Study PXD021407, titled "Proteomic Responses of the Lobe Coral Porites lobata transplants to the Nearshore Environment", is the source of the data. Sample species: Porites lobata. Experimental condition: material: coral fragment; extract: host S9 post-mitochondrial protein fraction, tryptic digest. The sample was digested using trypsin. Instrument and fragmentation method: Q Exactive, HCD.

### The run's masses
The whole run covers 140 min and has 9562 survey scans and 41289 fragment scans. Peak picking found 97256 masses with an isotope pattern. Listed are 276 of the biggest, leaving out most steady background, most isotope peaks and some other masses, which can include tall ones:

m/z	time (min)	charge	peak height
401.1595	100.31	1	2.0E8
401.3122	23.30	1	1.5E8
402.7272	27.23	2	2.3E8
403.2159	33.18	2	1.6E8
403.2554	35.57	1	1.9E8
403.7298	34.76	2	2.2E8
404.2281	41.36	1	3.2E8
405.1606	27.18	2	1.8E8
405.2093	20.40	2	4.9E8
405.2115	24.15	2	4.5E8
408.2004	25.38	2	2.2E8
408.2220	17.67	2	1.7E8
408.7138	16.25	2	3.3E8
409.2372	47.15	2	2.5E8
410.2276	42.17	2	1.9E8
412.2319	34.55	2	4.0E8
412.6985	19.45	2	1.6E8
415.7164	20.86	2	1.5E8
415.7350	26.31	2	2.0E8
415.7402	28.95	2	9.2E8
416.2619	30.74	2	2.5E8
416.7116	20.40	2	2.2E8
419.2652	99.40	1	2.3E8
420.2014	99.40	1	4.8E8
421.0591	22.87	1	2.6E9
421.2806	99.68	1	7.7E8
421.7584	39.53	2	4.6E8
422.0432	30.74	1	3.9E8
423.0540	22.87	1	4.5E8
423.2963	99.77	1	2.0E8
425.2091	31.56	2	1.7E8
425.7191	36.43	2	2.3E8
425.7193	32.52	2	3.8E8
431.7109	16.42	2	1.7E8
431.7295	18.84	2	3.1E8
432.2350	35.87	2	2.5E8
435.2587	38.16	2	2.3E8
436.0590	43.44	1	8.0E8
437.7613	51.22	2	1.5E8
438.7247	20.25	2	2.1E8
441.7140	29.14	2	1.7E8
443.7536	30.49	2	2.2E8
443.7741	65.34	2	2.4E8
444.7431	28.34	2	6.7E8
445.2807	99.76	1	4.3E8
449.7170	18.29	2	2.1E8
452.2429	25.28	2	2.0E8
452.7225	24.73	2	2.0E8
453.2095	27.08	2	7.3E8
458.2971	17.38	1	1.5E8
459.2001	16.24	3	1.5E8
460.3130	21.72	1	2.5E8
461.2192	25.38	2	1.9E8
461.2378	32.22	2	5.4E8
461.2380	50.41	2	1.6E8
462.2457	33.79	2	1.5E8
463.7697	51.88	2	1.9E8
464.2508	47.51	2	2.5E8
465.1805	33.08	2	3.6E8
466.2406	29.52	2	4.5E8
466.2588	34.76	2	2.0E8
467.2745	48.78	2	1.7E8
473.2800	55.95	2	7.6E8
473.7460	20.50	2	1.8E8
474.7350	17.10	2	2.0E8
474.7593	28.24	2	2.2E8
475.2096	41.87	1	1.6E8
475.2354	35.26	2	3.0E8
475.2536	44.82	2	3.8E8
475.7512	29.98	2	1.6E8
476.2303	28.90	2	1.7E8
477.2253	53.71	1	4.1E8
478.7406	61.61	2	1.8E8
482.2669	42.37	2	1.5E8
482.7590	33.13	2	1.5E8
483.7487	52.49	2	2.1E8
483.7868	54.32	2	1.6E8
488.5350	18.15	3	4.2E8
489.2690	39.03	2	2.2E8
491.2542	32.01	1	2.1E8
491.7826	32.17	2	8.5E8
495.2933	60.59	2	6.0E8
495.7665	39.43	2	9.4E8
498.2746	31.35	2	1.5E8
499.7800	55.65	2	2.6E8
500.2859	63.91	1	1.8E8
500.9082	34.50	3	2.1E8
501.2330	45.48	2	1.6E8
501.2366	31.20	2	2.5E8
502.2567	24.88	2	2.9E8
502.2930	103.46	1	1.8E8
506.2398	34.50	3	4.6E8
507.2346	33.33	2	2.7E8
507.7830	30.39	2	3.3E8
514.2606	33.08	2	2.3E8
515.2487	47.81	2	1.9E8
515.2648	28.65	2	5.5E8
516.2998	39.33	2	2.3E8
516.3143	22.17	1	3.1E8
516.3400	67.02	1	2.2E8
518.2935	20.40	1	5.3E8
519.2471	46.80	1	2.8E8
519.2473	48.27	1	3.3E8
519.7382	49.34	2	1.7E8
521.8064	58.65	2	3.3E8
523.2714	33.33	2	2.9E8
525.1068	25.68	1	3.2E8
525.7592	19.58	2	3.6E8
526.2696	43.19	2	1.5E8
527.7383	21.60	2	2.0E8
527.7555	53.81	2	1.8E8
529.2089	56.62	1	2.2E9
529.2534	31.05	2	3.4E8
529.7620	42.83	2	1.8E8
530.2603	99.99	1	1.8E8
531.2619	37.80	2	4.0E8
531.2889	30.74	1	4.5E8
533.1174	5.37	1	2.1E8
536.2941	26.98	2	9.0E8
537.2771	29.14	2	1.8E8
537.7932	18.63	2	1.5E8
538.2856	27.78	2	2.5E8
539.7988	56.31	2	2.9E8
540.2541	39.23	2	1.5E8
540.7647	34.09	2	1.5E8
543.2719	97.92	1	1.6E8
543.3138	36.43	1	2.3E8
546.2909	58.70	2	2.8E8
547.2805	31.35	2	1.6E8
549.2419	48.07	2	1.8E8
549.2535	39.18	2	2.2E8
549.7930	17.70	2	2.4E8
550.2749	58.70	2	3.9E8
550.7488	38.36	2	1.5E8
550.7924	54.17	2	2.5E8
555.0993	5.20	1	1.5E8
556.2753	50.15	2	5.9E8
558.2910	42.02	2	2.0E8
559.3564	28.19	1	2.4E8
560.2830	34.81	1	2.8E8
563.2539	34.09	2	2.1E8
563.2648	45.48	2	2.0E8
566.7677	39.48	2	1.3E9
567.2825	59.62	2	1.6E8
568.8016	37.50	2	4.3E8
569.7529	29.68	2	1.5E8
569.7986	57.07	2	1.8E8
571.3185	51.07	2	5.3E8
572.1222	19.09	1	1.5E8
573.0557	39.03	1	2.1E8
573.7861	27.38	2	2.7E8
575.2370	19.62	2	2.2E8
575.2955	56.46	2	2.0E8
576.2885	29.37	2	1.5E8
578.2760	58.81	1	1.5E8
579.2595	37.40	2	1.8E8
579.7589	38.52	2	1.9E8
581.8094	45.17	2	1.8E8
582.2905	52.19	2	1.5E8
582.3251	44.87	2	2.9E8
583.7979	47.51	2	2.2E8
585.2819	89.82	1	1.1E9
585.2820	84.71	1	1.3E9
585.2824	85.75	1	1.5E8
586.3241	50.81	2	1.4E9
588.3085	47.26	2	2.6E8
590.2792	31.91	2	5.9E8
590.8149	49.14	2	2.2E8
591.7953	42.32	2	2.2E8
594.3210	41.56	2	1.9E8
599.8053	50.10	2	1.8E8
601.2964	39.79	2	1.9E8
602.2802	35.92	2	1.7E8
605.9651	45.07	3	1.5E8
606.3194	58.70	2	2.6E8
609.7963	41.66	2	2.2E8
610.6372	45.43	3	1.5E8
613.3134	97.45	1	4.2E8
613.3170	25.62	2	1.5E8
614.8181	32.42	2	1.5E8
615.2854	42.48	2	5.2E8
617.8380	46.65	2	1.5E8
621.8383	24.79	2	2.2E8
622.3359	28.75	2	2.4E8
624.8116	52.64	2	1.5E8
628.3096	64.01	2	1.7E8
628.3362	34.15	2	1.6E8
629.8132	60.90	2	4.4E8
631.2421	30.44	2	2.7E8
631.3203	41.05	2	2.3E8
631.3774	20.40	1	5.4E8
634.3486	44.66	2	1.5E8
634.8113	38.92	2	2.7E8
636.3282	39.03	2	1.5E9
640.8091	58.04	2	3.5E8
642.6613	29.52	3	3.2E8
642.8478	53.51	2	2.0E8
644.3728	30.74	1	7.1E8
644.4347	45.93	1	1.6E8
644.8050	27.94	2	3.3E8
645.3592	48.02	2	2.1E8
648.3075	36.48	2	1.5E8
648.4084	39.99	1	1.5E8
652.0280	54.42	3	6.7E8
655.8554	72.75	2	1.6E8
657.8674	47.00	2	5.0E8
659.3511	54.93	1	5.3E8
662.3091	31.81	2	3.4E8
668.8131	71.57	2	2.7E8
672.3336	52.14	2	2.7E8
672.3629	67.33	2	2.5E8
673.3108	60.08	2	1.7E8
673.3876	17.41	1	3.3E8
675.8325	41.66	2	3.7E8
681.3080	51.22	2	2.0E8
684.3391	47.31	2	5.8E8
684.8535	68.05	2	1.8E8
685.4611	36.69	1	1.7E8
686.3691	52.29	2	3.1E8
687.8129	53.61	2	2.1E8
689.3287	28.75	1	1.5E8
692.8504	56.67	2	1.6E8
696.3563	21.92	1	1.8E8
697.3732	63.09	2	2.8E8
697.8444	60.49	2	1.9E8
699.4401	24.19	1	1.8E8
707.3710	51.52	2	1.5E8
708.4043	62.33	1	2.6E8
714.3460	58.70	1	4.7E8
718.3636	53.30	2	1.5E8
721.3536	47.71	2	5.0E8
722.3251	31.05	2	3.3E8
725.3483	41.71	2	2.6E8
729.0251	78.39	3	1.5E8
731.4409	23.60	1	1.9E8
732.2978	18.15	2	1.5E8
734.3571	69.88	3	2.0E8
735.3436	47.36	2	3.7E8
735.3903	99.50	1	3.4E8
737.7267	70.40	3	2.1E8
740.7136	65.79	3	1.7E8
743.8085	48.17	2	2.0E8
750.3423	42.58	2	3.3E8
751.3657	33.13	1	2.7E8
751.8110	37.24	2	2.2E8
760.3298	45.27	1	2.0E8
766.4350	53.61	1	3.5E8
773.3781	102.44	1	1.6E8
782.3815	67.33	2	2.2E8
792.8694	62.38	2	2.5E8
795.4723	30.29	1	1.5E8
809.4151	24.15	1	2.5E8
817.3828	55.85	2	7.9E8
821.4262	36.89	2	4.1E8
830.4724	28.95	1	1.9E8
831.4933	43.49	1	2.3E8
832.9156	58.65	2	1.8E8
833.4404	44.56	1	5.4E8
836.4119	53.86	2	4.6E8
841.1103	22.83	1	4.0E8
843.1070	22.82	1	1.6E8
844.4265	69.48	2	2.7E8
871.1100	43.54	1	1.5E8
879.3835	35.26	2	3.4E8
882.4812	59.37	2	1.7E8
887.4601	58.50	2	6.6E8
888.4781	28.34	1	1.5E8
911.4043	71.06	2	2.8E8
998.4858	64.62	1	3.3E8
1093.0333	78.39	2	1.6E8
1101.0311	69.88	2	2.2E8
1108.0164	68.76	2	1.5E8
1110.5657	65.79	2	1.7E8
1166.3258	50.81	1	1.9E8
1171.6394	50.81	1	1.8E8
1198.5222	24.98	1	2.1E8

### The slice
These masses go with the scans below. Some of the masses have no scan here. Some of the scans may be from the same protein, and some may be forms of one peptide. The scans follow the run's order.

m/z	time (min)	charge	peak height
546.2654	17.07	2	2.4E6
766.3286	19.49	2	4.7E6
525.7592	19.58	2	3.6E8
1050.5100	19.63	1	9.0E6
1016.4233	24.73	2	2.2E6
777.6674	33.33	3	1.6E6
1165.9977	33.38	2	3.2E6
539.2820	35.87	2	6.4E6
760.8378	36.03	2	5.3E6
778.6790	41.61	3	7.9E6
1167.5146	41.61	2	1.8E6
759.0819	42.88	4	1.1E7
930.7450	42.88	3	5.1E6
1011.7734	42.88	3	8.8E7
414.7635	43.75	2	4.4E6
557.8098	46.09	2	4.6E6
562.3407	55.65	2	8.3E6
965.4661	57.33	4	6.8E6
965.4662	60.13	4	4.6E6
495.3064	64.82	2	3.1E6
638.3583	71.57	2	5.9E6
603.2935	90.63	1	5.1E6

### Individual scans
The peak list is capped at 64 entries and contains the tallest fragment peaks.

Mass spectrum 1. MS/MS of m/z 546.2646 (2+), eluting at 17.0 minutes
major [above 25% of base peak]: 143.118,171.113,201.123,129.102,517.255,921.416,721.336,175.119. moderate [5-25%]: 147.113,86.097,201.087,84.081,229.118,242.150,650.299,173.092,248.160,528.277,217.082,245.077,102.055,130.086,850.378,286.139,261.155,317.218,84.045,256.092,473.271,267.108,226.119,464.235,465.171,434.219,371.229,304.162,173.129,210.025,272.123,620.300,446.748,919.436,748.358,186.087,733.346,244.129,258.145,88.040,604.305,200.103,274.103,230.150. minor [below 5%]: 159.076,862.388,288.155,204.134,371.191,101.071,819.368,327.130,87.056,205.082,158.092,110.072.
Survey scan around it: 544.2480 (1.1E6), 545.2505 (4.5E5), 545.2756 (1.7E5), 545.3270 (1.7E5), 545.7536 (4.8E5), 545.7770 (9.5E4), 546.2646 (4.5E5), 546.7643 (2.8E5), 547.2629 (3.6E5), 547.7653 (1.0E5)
Peaks accounted for: a2 (143.12), b2 (171.11), y1-H2O (129.10), y9 (921.42), y7 (721.34), y1 (147.11), immonium K-NH3 (84.08), b3 (242.15), y6 (650.30), y2 (248.16), immonium E (102.06), y1-NH3 (130.09), y8 (850.38), immonium E-H2O (84.05), internal-GES-H2O (256.09), y4 (464.24), internal-AEA (272.12), internal-GES (274.10), y2-H2O (230.15), b4 (371.19)
Potential peptides:
  AVAEAGESETK (confidence 0.99)

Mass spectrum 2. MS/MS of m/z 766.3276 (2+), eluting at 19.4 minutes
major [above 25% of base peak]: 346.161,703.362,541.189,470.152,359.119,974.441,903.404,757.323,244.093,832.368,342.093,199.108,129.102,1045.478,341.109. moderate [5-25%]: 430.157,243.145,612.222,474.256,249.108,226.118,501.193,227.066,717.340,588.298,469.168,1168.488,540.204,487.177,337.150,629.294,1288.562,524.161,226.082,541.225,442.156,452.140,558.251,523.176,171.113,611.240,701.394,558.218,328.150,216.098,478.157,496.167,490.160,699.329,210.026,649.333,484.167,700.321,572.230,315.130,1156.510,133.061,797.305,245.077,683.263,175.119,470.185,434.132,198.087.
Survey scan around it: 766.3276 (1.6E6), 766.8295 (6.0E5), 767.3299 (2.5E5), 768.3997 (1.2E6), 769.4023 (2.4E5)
Peaks accounted for: y3 (346.16), b5-NH3 (541.19), b4-NH3 (470.15), b3 (359.12), y9 (974.44), y8 (903.40), parent-H2O^2+ (757.32), b2 (244.09), y7 (832.37), b3-NH3 (342.09), internal-PT (199.11), y10 (1045.48), b3-H2O (341.11), internal-DDQA (430.16), internal-NK (243.15), b6-NH3 (612.22), y4 (474.26), y2 (249.11), b2-NH3 (227.07), y6 (717.34), y5 (588.30), b4-H2O (469.17), b11-H2O (1168.49), b5-H2O (540.20), b4 (487.18), y12 (1288.56), b2-H2O (226.08), internal-PT-CO (171.11), b6-H2O (611.24), b5 (558.22), y3-H2O (328.15), a2 (216.10), y6-H2O (699.33), y6-NH3 (700.32), internal-DQA (315.13), y11-NH3 (1156.51), b8-H2O (797.31), internal-DE (245.08), b7-NH3 (683.26)
Potential peptides:
  QDDQAAADENKPTE (confidence 0.99)

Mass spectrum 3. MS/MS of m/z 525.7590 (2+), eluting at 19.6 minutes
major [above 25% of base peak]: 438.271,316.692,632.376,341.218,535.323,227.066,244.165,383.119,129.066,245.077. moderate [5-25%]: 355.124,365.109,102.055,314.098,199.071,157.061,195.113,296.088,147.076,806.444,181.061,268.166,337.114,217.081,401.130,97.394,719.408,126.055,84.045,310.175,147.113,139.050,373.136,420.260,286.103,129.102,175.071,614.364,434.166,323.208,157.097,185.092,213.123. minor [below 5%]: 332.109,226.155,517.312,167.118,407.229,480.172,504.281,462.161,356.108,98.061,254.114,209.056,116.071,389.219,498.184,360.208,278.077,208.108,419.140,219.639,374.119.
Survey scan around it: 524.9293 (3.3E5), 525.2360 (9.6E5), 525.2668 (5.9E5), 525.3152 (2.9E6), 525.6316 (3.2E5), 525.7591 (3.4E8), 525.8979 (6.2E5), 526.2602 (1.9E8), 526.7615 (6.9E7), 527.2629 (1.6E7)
Peaks accounted for: y4 (438.27), y6^2+ (316.69), y6 (632.38), y3 (341.22), y5 (535.32), b2-H2O (227.07), y2 (244.17), b2 (245.08), a1 (102.06), b3-H2O (314.10), internal-SS-H2O (157.06), internal-PP (195.11), internal-SS-CO (147.08), y8 (806.44), y5^2+ (268.17), a2 (217.08), b4-H2O (401.13), y7 (719.41), immonium E-H2O (84.05), y1 (147.11), y4-H2O (420.26), y1-H2O (129.10), internal-SS (175.07), y3-H2O (323.21), internal-SP-CO (157.10), internal-SP (185.09), b3 (332.11), y2-H2O (226.16), internal-PP-CO (167.12), internal-PPPP (389.22), b5-H2O (498.18), y7^2+ (360.21), b4 (419.14)
Potential peptides:
  EDSSPPPPPK (confidence 0.99)

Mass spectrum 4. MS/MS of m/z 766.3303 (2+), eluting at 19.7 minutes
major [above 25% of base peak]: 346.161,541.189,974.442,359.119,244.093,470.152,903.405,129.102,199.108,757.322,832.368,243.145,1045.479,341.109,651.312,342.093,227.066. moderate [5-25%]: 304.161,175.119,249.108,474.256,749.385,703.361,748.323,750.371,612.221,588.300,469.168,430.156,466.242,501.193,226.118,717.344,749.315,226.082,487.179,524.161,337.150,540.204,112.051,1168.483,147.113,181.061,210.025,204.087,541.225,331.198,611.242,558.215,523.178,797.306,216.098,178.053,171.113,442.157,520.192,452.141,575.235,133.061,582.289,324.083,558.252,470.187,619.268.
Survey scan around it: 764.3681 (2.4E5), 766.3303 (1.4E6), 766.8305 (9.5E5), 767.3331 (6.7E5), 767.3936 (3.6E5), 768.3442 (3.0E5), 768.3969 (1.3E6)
Same precursor as scan 2 and at about the same time. Shared peaks include scan 2's y3, y4, y5, y6, y7, y8, y9 and y10.
Peaks accounted for: y3 (346.16), b5-NH3 (541.19), y9 (974.44), b3 (359.12), b2 (244.09), b4-NH3 (470.15), y8 (903.41), internal-PT (199.11), parent-H2O^2+ (757.32), y7 (832.37), internal-NK (243.15), y10 (1045.48), b3-H2O (341.11), b3-NH3 (342.09), b2-NH3 (227.07), y2 (249.11), y4 (474.26), b6-NH3 (612.22), y5 (588.30), b4-H2O (469.17), internal-DDQA (430.16), y6 (717.34), b2-H2O (226.08), b4 (487.18), b5-H2O (540.20), b11-H2O (1168.48), b6-H2O (611.24), b5 (558.22), b8-H2O (797.31), a2 (216.10), internal-PT-CO (171.11)
Potential peptides:
  QDDQAAADENKPTE (confidence 0.99)

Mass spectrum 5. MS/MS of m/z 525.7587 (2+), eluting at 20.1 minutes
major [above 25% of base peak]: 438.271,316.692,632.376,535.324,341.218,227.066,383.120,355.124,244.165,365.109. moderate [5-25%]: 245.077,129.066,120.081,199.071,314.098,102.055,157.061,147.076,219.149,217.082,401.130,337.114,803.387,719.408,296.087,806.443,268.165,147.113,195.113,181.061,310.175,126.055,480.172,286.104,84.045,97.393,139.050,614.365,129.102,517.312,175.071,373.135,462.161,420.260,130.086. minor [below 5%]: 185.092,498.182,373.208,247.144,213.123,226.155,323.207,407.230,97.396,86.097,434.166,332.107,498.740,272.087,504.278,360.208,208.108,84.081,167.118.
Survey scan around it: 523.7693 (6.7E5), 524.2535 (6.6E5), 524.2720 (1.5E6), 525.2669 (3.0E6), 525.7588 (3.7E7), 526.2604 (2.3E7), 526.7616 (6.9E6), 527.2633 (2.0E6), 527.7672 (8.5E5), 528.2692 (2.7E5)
Same precursor as scan 3. Recurring here: that scan's y4, y5, y5^2+, y6, y6^2+, y7, y7^2+ and y8.
Peaks accounted for: y4 (438.27), y6^2+ (316.69), y6 (632.38), y5 (535.32), y3 (341.22), b2-H2O (227.07), y2 (244.17), b2 (245.08), b3-H2O (314.10), a1 (102.06), internal-SS-H2O (157.06), internal-SS-CO (147.08), a2 (217.08), b4-H2O (401.13), y7 (719.41), y8 (806.44), y5^2+ (268.17), y1 (147.11), internal-PP (195.11), immonium E-H2O (84.05), y1-H2O (129.10), internal-SS (175.07), y4-H2O (420.26), y1-NH3 (130.09), internal-SP (185.09), b5-H2O (498.18), y2-H2O (226.16), y3-H2O (323.21), b3 (332.11), y7^2+ (360.21), immonium K-NH3 (84.08), internal-PP-CO (167.12)
Potential peptides:
  EDSSPPPPPK (confidence 0.99)

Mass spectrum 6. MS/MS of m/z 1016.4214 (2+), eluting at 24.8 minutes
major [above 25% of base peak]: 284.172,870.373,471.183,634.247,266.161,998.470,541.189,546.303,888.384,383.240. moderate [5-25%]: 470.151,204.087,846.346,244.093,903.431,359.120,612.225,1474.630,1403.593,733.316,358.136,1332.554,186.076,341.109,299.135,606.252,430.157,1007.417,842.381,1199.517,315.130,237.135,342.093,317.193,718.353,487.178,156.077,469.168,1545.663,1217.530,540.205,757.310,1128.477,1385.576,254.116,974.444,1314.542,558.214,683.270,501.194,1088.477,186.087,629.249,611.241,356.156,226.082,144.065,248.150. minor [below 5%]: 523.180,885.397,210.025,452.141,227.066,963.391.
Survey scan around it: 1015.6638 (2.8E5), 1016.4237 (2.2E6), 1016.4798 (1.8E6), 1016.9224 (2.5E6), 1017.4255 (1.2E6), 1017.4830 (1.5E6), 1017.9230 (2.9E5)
Relative to scan 4, this peptide measures about 500.18 Da heavier. The peaks in common include that scan's b2, b3, b4 and b5. Shifted by that mass: that scan's y3 to 846.35 (y8 here), y4 to 974.44 (y9 here), y5 to 1088.48 (y10 here), y6 to 1217.53 (y11 here), y7 to 1332.55 (y12 here).
Peaks accounted for: b5-NH3 (541.19), b4-NH3 (470.15), y8 (846.35), b2 (244.09), b3 (359.12), b6-NH3 (612.23), y14 (1474.63), y13 (1403.59), y12 (1332.55), b3-H2O (341.11), internal-DDQA (430.16), parent-H2O^2+ (1007.42), y11-H2O (1199.52), internal-DQA (315.13), b3-NH3 (342.09), b4 (487.18), b4-H2O (469.17), y15 (1545.66), y11 (1217.53), b5-H2O (540.21), y13-H2O (1385.58), y9 (974.44), y12-H2O (1314.54), b5 (558.21), b7-NH3 (683.27), y5-H2O (501.19), y10 (1088.48), b6 (629.25), b6-H2O (611.24), b2-H2O (226.08), b2-NH3 (227.07), b18-NH3^2+ (963.39)
Potential peptides:
  QDDQAAADENKPTENEADA (confidence 0.99)

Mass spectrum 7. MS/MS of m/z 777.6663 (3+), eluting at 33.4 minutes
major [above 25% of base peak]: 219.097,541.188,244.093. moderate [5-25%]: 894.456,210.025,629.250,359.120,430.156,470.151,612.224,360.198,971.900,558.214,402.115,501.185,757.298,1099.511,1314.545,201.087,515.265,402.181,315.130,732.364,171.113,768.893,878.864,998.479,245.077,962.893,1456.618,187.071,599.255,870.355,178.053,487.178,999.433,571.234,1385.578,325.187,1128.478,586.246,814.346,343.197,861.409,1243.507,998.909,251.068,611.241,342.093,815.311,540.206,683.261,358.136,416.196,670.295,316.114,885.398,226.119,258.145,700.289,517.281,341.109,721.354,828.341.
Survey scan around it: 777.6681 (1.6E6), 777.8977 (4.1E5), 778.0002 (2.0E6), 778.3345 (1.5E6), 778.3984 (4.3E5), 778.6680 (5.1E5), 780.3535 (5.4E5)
Relative to scan 6, the neutral mass is about 299.15 Da heavier. Shared peaks include that scan's b2, b3, b4, b5 and b6.
Peaks accounted for: y2 (219.10), b5-NH3 (541.19), b2 (244.09), b6 (629.25), b3 (359.12), internal-DDQA (430.16), b4-NH3 (470.15), b6-NH3 (612.22), b18^2+ (971.90), b5 (558.21), y2-H2O (201.09), internal-DQA (315.13), internal-AV (171.11), b16^2+ (878.86), internal-DE (245.08), b18-H2O^2+ (962.89), internal-AD (187.07), b16-NH3^2+ (870.36), b4 (487.18), internal-PTENE (571.23), y11-NH3 (1128.48), b15^2+ (814.35), b19-NH3^2+ (998.91), b6-H2O (611.24), b3-NH3 (342.09), b8 (815.31), b5-H2O (540.21), b7-NH3 (683.26), internal-ADE (316.11), b7 (700.29), b3-H2O (341.11)
Potential peptides:
  QDDQAAADENKPTENEADAVAE (confidence 0.99)

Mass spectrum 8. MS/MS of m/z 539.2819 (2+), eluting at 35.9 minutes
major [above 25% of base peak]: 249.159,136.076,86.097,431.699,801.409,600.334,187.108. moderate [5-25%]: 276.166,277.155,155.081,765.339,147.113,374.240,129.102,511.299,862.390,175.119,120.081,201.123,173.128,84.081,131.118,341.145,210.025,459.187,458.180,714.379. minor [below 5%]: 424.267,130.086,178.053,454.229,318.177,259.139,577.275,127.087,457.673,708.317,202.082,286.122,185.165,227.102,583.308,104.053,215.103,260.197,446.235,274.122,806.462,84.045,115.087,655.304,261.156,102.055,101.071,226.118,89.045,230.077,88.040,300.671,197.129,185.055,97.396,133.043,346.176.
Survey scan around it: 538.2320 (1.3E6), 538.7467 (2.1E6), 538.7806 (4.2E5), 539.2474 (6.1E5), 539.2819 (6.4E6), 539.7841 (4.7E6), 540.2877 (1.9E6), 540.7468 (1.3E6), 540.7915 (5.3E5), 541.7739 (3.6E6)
Peaks accounted for: a2 (249.16), immonium Y (136.08), immonium L/I (86.10), y7 (801.41), y5 (600.33), b2 (277.16), y1 (147.11), y3 (374.24), y1-H2O (129.10), internal-IS (201.12), internal-IS-CO (173.13), immonium K-NH3 (84.08), internal-NPE (341.15), y6 (714.38), y1-NH3 (130.09), internal-PENL (454.23), internal-SN (202.08), internal-PE (227.10), y5-NH3 (583.31), y2 (260.20), immonium E-H2O (84.05), immonium E (102.06), y5^2+ (300.67), b3-H2O (346.18)
Potential peptides:
  YISNPENLK (confidence 0.99)
Likely also present: DVPGMMQGGGK (2+), giving b2 (215.10), y3 (261.16), y4 (318.18), y5 (446.24), y6 (577.28), y7 (708.32), y8 (765.34), y9 (862.39)

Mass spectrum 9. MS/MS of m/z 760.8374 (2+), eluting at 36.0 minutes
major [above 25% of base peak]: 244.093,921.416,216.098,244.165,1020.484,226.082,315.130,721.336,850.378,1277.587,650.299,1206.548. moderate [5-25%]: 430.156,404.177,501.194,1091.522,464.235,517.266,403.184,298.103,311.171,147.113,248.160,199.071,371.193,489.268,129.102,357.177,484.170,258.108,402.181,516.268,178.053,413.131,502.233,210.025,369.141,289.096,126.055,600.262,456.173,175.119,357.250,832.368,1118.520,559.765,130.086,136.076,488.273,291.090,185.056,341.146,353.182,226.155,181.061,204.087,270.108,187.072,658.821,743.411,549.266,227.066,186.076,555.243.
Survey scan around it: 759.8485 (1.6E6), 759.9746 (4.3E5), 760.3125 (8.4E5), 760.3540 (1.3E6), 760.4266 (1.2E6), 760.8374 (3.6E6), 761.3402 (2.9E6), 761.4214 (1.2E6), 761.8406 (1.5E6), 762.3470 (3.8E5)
Relative to scan 1, this peptide measures about 429.15 Da heavier. Shared peaks include scan 1's y1, y2, y4, y6, y7, y8 and y9. Moved by the same mass: scan 1's b2 to 600.26 (b6 here).
Peaks accounted for: b2 (244.09), y9 (921.42), a2 (216.10), y10 (1020.48), b2-H2O (226.08), b3 (315.13), y7 (721.34), y8 (850.38), y13 (1277.59), y6 (650.30), y12 (1206.55), b4 (430.16), b5 (501.19), y11 (1091.52), y4 (464.24), b3-NH3 (298.10), y1 (147.11), y2 (248.16), internal-AVAE (371.19), y1-H2O (129.10), internal-ADAV (357.18), b5-NH3 (484.17), internal-ADA (258.11), b4-NH3 (413.13), y10-NH3^2+ (502.23), b6 (600.26), y8-H2O (832.37), y1-NH3 (130.09), internal-AD (187.07), b2-NH3 (227.07)
Potential peptides:
  NEADAVAEAGESETK (confidence 0.99)

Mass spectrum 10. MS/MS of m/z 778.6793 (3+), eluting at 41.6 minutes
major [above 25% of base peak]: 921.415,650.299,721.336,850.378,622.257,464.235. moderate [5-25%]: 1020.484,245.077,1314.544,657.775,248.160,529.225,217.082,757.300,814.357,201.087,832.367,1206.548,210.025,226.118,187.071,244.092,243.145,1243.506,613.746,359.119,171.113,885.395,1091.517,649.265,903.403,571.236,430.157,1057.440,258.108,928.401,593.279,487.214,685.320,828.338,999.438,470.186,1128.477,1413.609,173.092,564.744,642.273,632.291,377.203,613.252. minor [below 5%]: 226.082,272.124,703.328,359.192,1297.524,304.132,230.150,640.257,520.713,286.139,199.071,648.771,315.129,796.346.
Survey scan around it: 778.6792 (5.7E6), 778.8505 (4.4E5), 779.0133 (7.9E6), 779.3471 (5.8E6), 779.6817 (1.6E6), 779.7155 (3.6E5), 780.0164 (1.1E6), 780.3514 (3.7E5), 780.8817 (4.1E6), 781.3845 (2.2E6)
Against scan 9, this peptide measures about 813.36 Da heavier. Recurring here: that scan's y4, y6, y7, y8, y9, y10, y11 and y12. Shifted by that mass: that scan's b2 to 1057.44 (b9 here), b3 to 1128.48 (b10 here), b4 to 1243.51 (b11 here), b5 to 1314.54 (b12 here), b6 to 1413.61 (b13 here).
Peaks accounted for: y9 (921.42), y6 (650.30), y7 (721.34), y8 (850.38), b11^2+ (622.26), y4 (464.24), y10 (1020.48), b2 (245.08), b12 (1314.54), b12^2+ (657.78), y2 (248.16), b9^2+ (529.23), a2 (217.08), b7 (814.36), internal-EA (201.09), y8-H2O (832.37), y12 (1206.55), internal-AD (187.07), internal-EN (244.09), internal-NK (243.15), b11 (1243.51), b11-NH3^2+ (613.75), b3 (359.12), internal-AV (171.11), y11 (1091.52), b12-NH3^2+ (649.27), y9-H2O (903.40), internal-PTENE (571.24), internal-NEAD (430.16), b9 (1057.44), internal-ADA (258.11), b8 (928.40), y5 (593.28), b4 (487.21), b6 (685.32), b4-NH3 (470.19), b10 (1128.48), b13 (1413.61), internal-EA-CO (173.09), b10^2+ (564.74), internal-PTENEA (642.27), y6-H2O (632.29), y3 (377.20), b11-H2O^2+ (613.25), internal-EN-H2O (226.08), internal-AEA (272.12), y7-H2O (703.33), y3-H2O (359.19), b12-NH3 (1297.52), y2-H2O (230.15), b9-NH3^2+ (520.71), internal-DAV (286.14), b12-H2O^2+ (648.77), internal-NEA (315.13), b7-H2O (796.35)
Potential peptides:
  DENKPTENEADAVAEAGESETK (confidence 0.99)

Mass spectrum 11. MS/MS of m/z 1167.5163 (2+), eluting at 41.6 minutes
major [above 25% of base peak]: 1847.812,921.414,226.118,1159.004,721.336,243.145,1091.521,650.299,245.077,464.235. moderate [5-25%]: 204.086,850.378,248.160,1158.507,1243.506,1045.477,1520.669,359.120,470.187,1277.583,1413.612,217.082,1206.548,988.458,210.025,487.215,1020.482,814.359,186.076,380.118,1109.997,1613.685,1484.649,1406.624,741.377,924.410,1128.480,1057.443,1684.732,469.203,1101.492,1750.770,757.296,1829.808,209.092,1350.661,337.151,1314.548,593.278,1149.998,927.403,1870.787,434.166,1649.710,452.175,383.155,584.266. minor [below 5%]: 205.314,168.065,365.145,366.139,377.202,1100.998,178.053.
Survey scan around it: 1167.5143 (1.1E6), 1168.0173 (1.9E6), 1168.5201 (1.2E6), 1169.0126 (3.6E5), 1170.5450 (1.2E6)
Same neutral mass as scan 10, in a different charge state and at about the same time. Recurring here: scan 10's y5, y6, y7, y8, y9, y10, y11 and y12.
Peaks accounted for: y18 (1847.81), y9 (921.41), parent-NH3^2+ (1159.00), y7 (721.34), internal-NK (243.15), y11 (1091.52), y6 (650.30), b2 (245.08), y4 (464.24), y8 (850.38), y2 (248.16), parent-H2O^2+ (1158.51), b11 (1243.51), y20^2+ (1045.48), y15 (1520.67), b3 (359.12), b4-NH3 (470.19), y13 (1277.58), b13 (1413.61), a2 (217.08), y12 (1206.55), y19^2+ (988.46), b4 (487.22), y10 (1020.48), b7 (814.36), y21^2+ (1110.00), b15 (1613.69), b14 (1484.65), y14 (1406.62), y18^2+ (924.41), b10 (1128.48), b9 (1057.44), b16 (1684.73), b4-H2O (469.20), y21-NH3^2+ (1101.49), y17 (1750.77), y18-H2O (1829.81), b12 (1314.55), y5 (593.28), b18 (1870.79), y16 (1649.71), b5 (584.27), y3 (377.20), y21-H2O^2+ (1101.00)
Potential peptides:
  DENKPTENEADAVAEAGESETK (confidence 0.99)

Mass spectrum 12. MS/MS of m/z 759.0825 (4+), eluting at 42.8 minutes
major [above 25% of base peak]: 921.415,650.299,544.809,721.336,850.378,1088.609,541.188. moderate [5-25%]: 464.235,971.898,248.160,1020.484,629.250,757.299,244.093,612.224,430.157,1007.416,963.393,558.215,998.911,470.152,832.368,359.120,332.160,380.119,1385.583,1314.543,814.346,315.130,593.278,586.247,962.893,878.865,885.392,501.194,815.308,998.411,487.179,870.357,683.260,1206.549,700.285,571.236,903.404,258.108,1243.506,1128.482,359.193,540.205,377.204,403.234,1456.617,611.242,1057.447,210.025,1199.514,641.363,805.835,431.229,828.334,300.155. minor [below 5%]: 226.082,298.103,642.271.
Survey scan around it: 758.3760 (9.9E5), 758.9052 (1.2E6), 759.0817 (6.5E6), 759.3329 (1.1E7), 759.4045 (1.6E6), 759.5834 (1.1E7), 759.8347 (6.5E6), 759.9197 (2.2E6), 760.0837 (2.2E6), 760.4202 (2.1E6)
Relative to scan 11, this peptide measures about 699.28 Da heavier. The peaks in common include scan 11's y4, y5, y6, y7, y8, y9, y10 and y12.
Peaks accounted for: y9 (921.42), y6 (650.30), y7 (721.34), y8 (850.38), b5-NH3 (541.19), y4 (464.24), b18^2+ (971.90), y2 (248.16), y10 (1020.48), b6 (629.25), b2 (244.09), b6-NH3 (612.22), internal-DDQA (430.16), b19^2+ (1007.42), b18-NH3^2+ (963.39), b5 (558.22), b19-NH3^2+ (998.91), b4-NH3 (470.15), y8-H2O (832.37), b3 (359.12), b15^2+ (814.35), internal-DQA (315.13), y5 (593.28), b18-H2O^2+ (962.89), b16^2+ (878.87), b19-H2O^2+ (998.41), b4 (487.18), b16-NH3^2+ (870.36), b7-NH3 (683.26), y12 (1206.55), b7 (700.29), internal-PTENE (571.24), y9-H2O (903.40), internal-AAD (258.11), y3-H2O (359.19), b5-H2O (540.21), y3 (377.20), b6-H2O (611.24), b15-NH3^2+ (805.84), internal-VAE (300.16), b2-H2O (226.08), internal-PTENEA (642.27)
Potential peptides:
  QDDQAAADENKPTENEADAVAEAGESETK (confidence 0.99)
Likely also present: YAPVPPGPVPPATQK (2+), giving b3 (332.16), b4 (431.23), y6 (641.36), y11 (1088.61)

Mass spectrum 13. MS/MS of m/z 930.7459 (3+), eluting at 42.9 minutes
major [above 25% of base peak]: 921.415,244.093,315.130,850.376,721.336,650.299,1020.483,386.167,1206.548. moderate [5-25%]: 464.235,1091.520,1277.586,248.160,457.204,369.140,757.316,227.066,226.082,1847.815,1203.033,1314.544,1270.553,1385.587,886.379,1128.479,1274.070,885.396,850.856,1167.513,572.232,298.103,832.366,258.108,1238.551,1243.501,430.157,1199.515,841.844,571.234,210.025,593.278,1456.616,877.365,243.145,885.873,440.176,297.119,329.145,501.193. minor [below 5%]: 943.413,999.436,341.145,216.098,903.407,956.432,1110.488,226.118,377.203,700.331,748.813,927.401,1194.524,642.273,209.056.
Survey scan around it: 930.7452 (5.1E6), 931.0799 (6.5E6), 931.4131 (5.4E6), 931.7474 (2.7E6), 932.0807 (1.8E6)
Against scan 12, this peptide measures about 243.09 Da lighter. The two peak together, so the shorter may have broken off the longer in the ion source. The peaks in common include that scan's y4, y5, y6, y7, y8, y9, y10 and y12. Shifted by that mass, divided by the ion's charge: that scan's b4 to 244.09 (b2 here), b5 to 315.13 (b3 here), b6 to 386.17 (b4 here), b7 to 457.20 (b5 here), b16^2+ to 757.32 (b14^2+ here).
Peaks accounted for: y9 (921.42), b2 (244.09), b3 (315.13), y8 (850.38), y7 (721.34), y6 (650.30), y10 (1020.48), b4 (386.17), y12 (1206.55), y4 (464.24), y11 (1091.52), y13 (1277.59), y2 (248.16), b5 (457.20), b4-NH3 (369.14), b14^2+ (757.32), b2-NH3 (227.07), b2-H2O (226.08), y18 (1847.82), y23^2+ (1203.03), b12 (1270.55), b17^2+ 13C (886.38), y25^2+ (1274.07), y22^2+ (1167.51), b6 (572.23), b3-NH3 (298.10), y8-H2O (832.37), internal-AAD (258.11), y24^2+ (1238.55), internal-ADEN (430.16), b16-NH3^2+ (841.84), internal-PTENE (571.23), y5 (593.28), b17-NH3^2+ (877.37), internal-NK (243.15), b17^2+ (885.87), b5-NH3 (440.18), b3-H2O (297.12), internal-AAAD (329.15), b9 (943.41), a2 (216.10), y9-H2O (903.41), y3 (377.20), b14-NH3^2+ (748.81), y23-NH3^2+ (1194.52), internal-PTENEA (642.27)
Potential peptides:
  DQAAADENKPTENEADAVAEAGESETK (confidence 0.99)

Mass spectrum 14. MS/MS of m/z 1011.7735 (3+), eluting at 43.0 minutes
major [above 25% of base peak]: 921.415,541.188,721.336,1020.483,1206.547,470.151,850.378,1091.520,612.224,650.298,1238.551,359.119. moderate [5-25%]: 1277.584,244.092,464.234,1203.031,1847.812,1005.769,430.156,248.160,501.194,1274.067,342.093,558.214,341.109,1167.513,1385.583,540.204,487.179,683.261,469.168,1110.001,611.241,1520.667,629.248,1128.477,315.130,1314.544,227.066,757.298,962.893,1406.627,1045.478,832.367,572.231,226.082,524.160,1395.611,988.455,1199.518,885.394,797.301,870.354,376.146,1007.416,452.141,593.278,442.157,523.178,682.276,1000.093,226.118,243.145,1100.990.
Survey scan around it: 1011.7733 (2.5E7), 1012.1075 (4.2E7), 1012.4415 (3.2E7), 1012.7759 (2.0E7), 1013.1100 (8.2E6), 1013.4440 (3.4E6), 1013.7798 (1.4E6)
The same neutral mass as scan 12, at another charge and at about the same time. Recurring here: that scan's y4, y5, y6, y7, y8, y9, y10 and y12.
Peaks accounted for: y9 (921.42), b5-NH3 (541.19), y7 (721.34), y10 (1020.48), y12 (1206.55), b4-NH3 (470.15), y8 (850.38), y11 (1091.52), b6-NH3 (612.22), y6 (650.30), y24^2+ (1238.55), b3 (359.12), y13 (1277.58), b2 (244.09), y4 (464.23), y23^2+ (1203.03), y18 (1847.81), parent-H2O^3+ (1005.77), internal-DDQA (430.16), y2 (248.16), y25^2+ (1274.07), b3-NH3 (342.09), b5 (558.21), b3-H2O (341.11), y22^2+ (1167.51), b5-H2O (540.20), b4 (487.18), b7-NH3 (683.26), b4-H2O (469.17), y21^2+ (1110.00), b6-H2O (611.24), y15 (1520.67), b6 (629.25), internal-DQA (315.13), b2-NH3 (227.07), b18-H2O^2+ (962.89), y14 (1406.63), y20^2+ (1045.48), y8-H2O (832.37), b2-H2O (226.08), y27^2+ (1395.61), y19^2+ (988.46), b8-H2O (797.30), b16-NH3^2+ (870.35), b19^2+ (1007.42), y5 (593.28), b7-H2O (682.28), internal-NK (243.15), y21-H2O^2+ (1100.99)
Potential peptides:
  QDDQAAADENKPTENEADAVAEAGESETK (confidence 0.99)

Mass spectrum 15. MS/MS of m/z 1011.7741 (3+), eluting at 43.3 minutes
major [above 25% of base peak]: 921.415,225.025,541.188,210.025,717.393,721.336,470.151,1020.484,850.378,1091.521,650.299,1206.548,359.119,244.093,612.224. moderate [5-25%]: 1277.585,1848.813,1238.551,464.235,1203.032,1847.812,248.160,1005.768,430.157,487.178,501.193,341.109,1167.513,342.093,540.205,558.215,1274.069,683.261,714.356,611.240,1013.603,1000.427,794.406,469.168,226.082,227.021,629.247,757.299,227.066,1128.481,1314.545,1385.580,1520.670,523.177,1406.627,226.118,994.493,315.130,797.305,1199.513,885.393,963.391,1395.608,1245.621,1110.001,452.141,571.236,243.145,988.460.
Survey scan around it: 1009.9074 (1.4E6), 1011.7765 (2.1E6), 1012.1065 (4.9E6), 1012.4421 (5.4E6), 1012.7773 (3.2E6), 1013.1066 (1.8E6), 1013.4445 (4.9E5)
Same neutral mass as scan 12, in a different charge state. Recurring here: that scan's y2, y4, y6, y7, y8, y9, y10 and y12.
Peaks accounted for: y9 (921.42), b5-NH3 (541.19), y7 (721.34), b4-NH3 (470.15), y10 (1020.48), y8 (850.38), y11 (1091.52), y6 (650.30), y12 (1206.55), b3 (359.12), b2 (244.09), b6-NH3 (612.22), y13 (1277.59), y18 13C (1848.81), y24^2+ (1238.55), y4 (464.24), y23^2+ (1203.03), y18 (1847.81), y2 (248.16), parent-H2O^3+ (1005.77), internal-DDQA (430.16), b4 (487.18), b3-H2O (341.11), y22^2+ (1167.51), b3-NH3 (342.09), b5-H2O (540.21), b5 (558.22), y25^2+ (1274.07), b7-NH3 (683.26), b6-H2O (611.24), b4-H2O (469.17), b2-H2O (226.08), b6 (629.25), b2-NH3 (227.07), y15 (1520.67), y14 (1406.63), internal-DQA (315.13), b8-H2O (797.31), b18-NH3^2+ (963.39), y27^2+ (1395.61), y21^2+ (1110.00), internal-PTENE (571.24), internal-NK (243.15), y19^2+ (988.46)
Potential peptides:
  QDDQAAADENKPTENEADAVAEAGESETK (confidence 0.99)

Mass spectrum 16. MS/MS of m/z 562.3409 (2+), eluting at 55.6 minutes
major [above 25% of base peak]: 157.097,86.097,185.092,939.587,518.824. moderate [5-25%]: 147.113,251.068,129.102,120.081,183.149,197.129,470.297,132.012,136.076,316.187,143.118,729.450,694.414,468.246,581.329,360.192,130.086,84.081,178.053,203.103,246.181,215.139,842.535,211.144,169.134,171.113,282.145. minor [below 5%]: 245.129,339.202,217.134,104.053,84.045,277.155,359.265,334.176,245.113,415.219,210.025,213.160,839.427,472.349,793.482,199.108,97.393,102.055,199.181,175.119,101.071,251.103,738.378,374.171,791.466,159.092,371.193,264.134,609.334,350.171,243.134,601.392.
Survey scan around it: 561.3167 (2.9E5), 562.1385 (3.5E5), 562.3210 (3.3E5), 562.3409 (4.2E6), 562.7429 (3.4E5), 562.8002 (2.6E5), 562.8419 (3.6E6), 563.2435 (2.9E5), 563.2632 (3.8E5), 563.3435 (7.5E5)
Peaks accounted for: a2 (157.10), immonium L/I (86.10), b2 (185.09), y8 (939.59), y9^2+ (518.82), y1 (147.11), y1-H2O (129.10), internal-PI-CO (183.15), y8^2+ (470.30), y6 (729.45), internal-PIQEIL (694.41), internal-PIQE (468.25), internal-PIQEI (581.33), y1-NH3 (130.09), immonium K-NH3 (84.08), y2 (246.18), internal-EI-CO (215.14), y7 (842.54), internal-PI (211.14), b3 (282.15), internal-PIQ (339.20), immonium E-H2O (84.05), y3 (359.27), internal-LV (213.16), y4 (472.35), immonium E (102.06), immonium Q (101.07), internal-IQE (371.19), b3-H2O (264.13), internal-EI (243.13), y5 (601.39)
Potential peptides:
  SPPIQEILVK (confidence 0.99)

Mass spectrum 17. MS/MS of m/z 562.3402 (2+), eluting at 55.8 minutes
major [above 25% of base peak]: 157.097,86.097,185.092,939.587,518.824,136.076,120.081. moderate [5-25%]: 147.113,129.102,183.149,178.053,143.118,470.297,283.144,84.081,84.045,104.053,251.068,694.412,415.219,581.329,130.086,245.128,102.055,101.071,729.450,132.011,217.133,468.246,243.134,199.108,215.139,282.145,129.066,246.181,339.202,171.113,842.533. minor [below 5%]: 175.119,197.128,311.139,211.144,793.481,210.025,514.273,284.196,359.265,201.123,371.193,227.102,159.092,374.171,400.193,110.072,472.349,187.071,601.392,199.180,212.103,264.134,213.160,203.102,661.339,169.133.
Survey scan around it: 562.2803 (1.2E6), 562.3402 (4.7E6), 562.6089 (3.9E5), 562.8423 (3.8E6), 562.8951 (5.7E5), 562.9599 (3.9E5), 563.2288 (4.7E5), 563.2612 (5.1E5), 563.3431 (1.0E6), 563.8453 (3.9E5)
The same precursor as scan 16 and at about the same time. Shared peaks include scan 16's y3, y4, y5, y6, y7, y8, y8^2+ and y9^2+.
Peaks accounted for: a2 (157.10), immonium L/I (86.10), b2 (185.09), y8 (939.59), y9^2+ (518.82), y1 (147.11), y1-H2O (129.10), internal-PI-CO (183.15), y8^2+ (470.30), immonium K-NH3 (84.08), immonium E-H2O (84.05), internal-PIQEIL (694.41), internal-PIQEI (581.33), y1-NH3 (130.09), immonium E (102.06), immonium Q (101.07), y6 (729.45), internal-PIQE (468.25), internal-EI (243.13), internal-EI-CO (215.14), b3 (282.15), y2 (246.18), internal-PIQ (339.20), y7 (842.53), internal-PI (211.14), y3 (359.27), internal-IQE (371.19), y4 (472.35), y5 (601.39), b3-H2O (264.13), internal-LV (213.16)
Potential peptides:
  SPPIQEILVK (confidence 0.99)

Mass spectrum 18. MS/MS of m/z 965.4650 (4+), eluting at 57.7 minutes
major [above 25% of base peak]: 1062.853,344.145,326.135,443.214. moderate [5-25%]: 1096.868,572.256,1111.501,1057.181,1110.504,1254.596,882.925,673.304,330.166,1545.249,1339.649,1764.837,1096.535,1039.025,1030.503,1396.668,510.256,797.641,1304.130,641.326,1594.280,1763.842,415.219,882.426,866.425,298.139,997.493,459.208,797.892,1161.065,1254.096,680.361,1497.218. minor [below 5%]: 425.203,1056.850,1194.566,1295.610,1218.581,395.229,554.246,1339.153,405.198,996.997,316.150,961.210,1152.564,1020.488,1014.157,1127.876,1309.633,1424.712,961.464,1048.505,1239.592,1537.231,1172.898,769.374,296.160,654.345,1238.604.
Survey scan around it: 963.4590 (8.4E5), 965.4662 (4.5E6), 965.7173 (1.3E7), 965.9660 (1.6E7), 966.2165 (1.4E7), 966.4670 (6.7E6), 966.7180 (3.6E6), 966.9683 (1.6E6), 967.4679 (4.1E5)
Peaks accounted for: y29^3+ (1062.85), b3 (344.15), b3-H2O (326.14), b4 (443.21), y30^3+ 13C (1096.87), b5 (572.26), y9 13C (1111.50), y9 (1110.50), y22^2+ 13C (1254.60), y15^2+ 13C (882.93), b6 (673.30), internal-TEV (330.17), y28^2+ (1545.25), y24^2+ 13C (1339.65), y15 13C (1764.84), y30^3+ (1096.54), y28^3+ (1030.50), y25^2+ (1396.67), internal-PPTVD (510.26), y5 (641.33), y15 (1763.84), a4 (415.22), y15^2+ (882.43), y17^2+ 13C (997.49), internal-TEVE (459.21), y20^2+ (1161.07), y22^2+ (1254.10), b4-H2O (425.20), y21^2+ (1218.58), internal-PPTV (395.23), b5-H2O (554.25), y24^2+ (1339.15), y3 (405.20), y17^2+ (997.00), a3 (316.15), parent-NH3^4+ (961.21), y11 (1309.63), parent-NH3^4+ 13C (961.46), b20^2+ (1048.51), y13^2+ (769.37), internal-TPP (296.16), internal-PEEVAK (654.35), y10 (1238.60)
Potential peptides:
  [Acetyl]-ATEVETPPTVDAVADQAETKPEEVAKPEENHVEEK (confidence 0.99)

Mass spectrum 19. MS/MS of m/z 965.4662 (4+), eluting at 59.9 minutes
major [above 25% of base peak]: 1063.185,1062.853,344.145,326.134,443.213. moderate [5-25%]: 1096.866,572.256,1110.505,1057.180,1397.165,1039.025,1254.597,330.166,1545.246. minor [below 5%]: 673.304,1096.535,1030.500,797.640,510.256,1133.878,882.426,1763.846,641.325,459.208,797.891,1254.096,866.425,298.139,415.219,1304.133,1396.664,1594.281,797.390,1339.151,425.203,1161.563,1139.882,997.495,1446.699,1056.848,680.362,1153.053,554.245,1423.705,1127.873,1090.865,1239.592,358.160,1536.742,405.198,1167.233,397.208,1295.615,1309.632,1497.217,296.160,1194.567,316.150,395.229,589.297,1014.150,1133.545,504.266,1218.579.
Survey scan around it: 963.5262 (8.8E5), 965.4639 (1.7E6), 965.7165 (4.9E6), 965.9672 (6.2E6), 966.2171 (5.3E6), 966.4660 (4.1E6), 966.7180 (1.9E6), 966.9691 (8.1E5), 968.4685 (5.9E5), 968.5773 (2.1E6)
The same precursor as scan 18, but 2 min later. Shared peaks include that scan's y21^2+, y22^2+, y24^2+, y25^2+, y28^2+, y28^3+, y29^3+ and y30^3+.
Peaks accounted for: y29^3+ 13C (1063.19), y29^3+ (1062.85), b3 (344.15), b3-H2O (326.13), b4 (443.21), y30^3+ 13C (1096.87), b5 (572.26), y9 (1110.51), y25^2+ 13C (1397.17), y22^2+ 13C (1254.60), internal-TEV (330.17), y28^2+ (1545.25), b6 (673.30), y30^3+ (1096.54), y28^3+ (1030.50), internal-PPTVD (510.26), y15^2+ (882.43), y15 (1763.85), y5 (641.33), internal-TEVE (459.21), y22^2+ (1254.10), a4 (415.22), y25^2+ (1396.66), y24^2+ (1339.15), b4-H2O (425.20), b5-H2O (554.25), b14 (1423.71), internal-EVE (358.16), y28-NH3^2+ (1536.74), y3 (405.20), internal-TPPT (397.21), y11 (1309.63), internal-TPP (296.16), a3 (316.15), internal-PPTV (395.23), y4 (504.27), y21^2+ (1218.58)
Potential peptides:
  [Acetyl]-ATEVETPPTVDAVADQAETKPEEVAKPEENHVEEK (confidence 0.90)

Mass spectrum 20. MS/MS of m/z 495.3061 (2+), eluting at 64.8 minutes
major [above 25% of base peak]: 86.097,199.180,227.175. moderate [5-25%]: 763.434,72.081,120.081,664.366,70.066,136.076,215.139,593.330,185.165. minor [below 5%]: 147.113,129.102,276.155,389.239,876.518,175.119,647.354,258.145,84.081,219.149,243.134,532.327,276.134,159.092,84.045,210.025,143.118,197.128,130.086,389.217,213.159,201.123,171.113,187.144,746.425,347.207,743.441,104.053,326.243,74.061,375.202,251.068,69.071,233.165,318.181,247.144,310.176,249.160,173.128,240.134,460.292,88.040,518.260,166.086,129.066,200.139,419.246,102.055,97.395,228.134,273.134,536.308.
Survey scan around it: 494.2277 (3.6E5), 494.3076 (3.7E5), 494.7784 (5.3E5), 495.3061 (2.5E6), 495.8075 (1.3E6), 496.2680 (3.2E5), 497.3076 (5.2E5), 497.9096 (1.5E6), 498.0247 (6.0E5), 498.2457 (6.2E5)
Peaks accounted for: immonium L/I (86.10), a2 (199.18), b2 (227.18), y7 (763.43), immonium V (72.08), immonium F (120.08), y6 (664.37), internal-LE-CO (215.14), y5 (593.33), internal-LV-CO (185.17), y1 (147.11), y1-H2O (129.10), y2 (276.16), y3 (389.24), y8 (876.52), y2-H2O (258.15), immonium K-NH3 (84.08), internal-LE (243.13), internal-AGF (276.13), immonium E-H2O (84.05), internal-VA-CO (143.12), y1-NH3 (130.09), internal-AGFL (389.22), internal-LV (213.16), internal-VA (171.11), b3 (326.24), internal-VAGF (375.20), internal-GFL (318.18), internal-AG (129.07), immonium E (102.06), internal-VAG (228.13), y4 (536.31)
Potential peptides:
  ILVAGFLEK (confidence 0.99)

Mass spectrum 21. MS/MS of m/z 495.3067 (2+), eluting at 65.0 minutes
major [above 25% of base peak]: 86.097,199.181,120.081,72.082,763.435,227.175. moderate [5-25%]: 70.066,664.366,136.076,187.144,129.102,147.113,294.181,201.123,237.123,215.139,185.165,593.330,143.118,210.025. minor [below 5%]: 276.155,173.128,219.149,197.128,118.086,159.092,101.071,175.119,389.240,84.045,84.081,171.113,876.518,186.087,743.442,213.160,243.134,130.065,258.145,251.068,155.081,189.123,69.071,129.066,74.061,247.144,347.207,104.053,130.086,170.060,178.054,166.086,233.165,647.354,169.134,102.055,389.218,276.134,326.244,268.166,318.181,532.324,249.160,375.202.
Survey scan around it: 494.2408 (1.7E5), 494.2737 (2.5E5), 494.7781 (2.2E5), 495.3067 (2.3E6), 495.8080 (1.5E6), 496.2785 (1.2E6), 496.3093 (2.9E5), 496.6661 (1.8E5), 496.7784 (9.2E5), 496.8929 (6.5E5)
The same precursor as scan 20 and at about the same time. The peaks in common include that scan's b3, y1, y2, y3, y5, y6, y7 and y8.
Peaks accounted for: immonium L/I (86.10), a2 (199.18), immonium F (120.08), immonium V (72.08), y7 (763.44), b2 (227.18), y6 (664.37), y1-H2O (129.10), y1 (147.11), internal-LE-CO (215.14), internal-LV-CO (185.17), y5 (593.33), internal-VA-CO (143.12), y2 (276.16), internal-AG-CO (101.07), y3 (389.24), immonium E-H2O (84.05), immonium K-NH3 (84.08), internal-VA (171.11), y8 (876.52), internal-LV (213.16), internal-LE (243.13), y2-H2O (258.15), internal-AG (129.07), y1-NH3 (130.09), immonium E (102.06), internal-AGFL (389.22), internal-AGF (276.13), b3 (326.24), internal-GFL (318.18), internal-VAGF (375.20)
Potential peptides:
  ILVAGFLEK (confidence 0.99)

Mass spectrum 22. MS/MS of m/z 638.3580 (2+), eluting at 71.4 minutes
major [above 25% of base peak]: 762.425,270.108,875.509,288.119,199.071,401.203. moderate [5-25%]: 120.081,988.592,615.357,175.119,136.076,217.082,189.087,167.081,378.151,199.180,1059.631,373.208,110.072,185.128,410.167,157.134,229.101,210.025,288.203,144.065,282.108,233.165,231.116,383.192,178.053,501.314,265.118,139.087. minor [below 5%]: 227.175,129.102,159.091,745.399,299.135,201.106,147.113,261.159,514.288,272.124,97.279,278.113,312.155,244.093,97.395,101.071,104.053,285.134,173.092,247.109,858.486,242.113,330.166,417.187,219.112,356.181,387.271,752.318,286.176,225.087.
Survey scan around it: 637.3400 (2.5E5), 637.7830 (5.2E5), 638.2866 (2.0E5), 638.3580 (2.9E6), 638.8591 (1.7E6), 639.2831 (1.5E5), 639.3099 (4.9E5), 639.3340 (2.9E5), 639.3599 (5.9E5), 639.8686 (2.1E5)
Peaks accounted for: y6 (762.43), b3-H2O (270.11), y7 (875.51), b3 (288.12), b2-H2O (199.07), b4 (401.20), immonium F (120.08), y8 (988.59), y5 (615.36), y1 (175.12), b2 (217.08), a2 (189.09), internal-LI-CO (199.18), y9 (1059.63), a4 (373.21), internal-AL (185.13), internal-AL-CO (157.13), y2 (288.20), internal-IF-CO (233.17), b4-H2O (383.19), y4 (501.31), internal-LI (227.18), y6-NH3 (745.40), internal-IF (261.16), b5 (514.29), internal-TA (173.09), y7-NH3 (858.49), y3 (387.27), internal-TAL (286.18)
Potential peptides:
  DTALIFNNVLR (confidence 0.99)

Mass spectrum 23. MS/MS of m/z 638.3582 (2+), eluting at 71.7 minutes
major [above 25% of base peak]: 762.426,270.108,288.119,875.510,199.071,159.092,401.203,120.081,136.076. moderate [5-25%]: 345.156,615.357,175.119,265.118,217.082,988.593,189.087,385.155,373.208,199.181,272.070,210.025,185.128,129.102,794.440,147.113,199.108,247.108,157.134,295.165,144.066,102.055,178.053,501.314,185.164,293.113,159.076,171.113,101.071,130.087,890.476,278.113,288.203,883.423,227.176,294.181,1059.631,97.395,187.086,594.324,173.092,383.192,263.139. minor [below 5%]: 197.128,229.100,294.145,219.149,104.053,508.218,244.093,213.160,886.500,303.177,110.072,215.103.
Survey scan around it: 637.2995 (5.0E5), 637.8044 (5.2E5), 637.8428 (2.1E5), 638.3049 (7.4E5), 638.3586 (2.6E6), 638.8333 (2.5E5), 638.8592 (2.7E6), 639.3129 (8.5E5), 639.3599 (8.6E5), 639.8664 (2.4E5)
Same precursor as scan 22 and at about the same time. Shared peaks include scan 22's y1, y2, y4, y5, y6, y7, y8 and y9.
Peaks accounted for: y6 (762.43), b3-H2O (270.11), b3 (288.12), y7 (875.51), b2-H2O (199.07), b4 (401.20), immonium F (120.08), y5 (615.36), y1 (175.12), b2 (217.08), y8 (988.59), a2 (189.09), a4 (373.21), internal-LI-CO (199.18), internal-AL (185.13), internal-AL-CO (157.13), y4 (501.31), internal-VL-CO (185.16), y2 (288.20), internal-LI (227.18), y9 (1059.63), internal-TA (173.09), b4-H2O (383.19), internal-VL (213.16)
Potential peptides:
  DTALIFNNVLR (confidence 0.99)

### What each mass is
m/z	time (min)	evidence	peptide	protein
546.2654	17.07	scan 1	AVAEAGESETK	Failed axon connections protein (A0ABN8NQE3)
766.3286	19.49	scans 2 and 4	QDDQAAADENKPTE	Failed axon connections protein (A0ABN8NQE3)
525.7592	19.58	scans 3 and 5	EDSSPPPPPK	Failed axon connections protein (A0ABN8NQE3)
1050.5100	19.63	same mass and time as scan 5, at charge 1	EDSSPPPPPK	Failed axon connections protein (A0ABN8NQE3)
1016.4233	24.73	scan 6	QDDQAAADENKPTENEADA	Failed axon connections protein (A0ABN8NQE3)
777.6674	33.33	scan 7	QDDQAAADENKPTENEADAVAE	Failed axon connections protein (A0ABN8NQE3)
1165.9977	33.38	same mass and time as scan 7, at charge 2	QDDQAAADENKPTENEADAVAE	Failed axon connections protein (A0ABN8NQE3)
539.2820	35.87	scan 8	YISNPENLK	Uncharacterized protein (A0ABN8NDS9)
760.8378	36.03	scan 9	NEADAVAEAGESETK	Failed axon connections protein (A0ABN8NQE3)
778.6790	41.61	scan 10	DENKPTENEADAVAEAGESETK	Failed axon connections protein (A0ABN8NQE3)
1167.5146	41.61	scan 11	DENKPTENEADAVAEAGESETK	Failed axon connections protein (A0ABN8NQE3)
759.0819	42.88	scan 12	QDDQAAADENKPTENEADAVAEAGESETK	Failed axon connections protein (A0ABN8NQE3)
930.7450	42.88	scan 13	DQAAADENKPTENEADAVAEAGESETK	Failed axon connections protein (A0ABN8NQE3)
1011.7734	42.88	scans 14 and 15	QDDQAAADENKPTENEADAVAEAGESETK	Failed axon connections protein (A0ABN8NQE3)
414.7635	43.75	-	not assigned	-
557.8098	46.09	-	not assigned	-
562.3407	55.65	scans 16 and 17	SPPIQEILVK	Uncharacterized protein (A0ABN8NDS9)
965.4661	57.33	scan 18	[Acetyl]-ATEVETPPTVDAVADQAETKPEEVAKPEENHVEEK	Failed axon connections protein (A0ABN8NQE3)
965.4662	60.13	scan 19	[Acetyl]-ATEVETPPTVDAVADQAETKPEEVAKPEENHVEEK	Failed axon connections protein (A0ABN8NQE3)
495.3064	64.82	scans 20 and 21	ILVAGFLEK	Uncharacterized protein (A0ABN8NDS9)
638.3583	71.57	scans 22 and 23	DTALIFNNVLR	Uncharacterized protein (A0ABN8NDS9)
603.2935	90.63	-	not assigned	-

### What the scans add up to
- Scans 1, 2, 3, 4, 5, 6, 7, 9, 10, 11, 12, 13, 14, 15, 18 and 19: 10 peptides of Failed axon connections protein (PLOB_00025530, A0ABN8NQE3). These scans cover residues 2-75 of its 422 residues.
- Scans 8, 16, 17, 20, 21, 22 and 23: 4 peptides of Uncharacterized protein (PLOB_00013692, A0ABN8NDS9). These scans cover residues 96-106, 197-205, 249-257 and 288-297 of its 333 residues.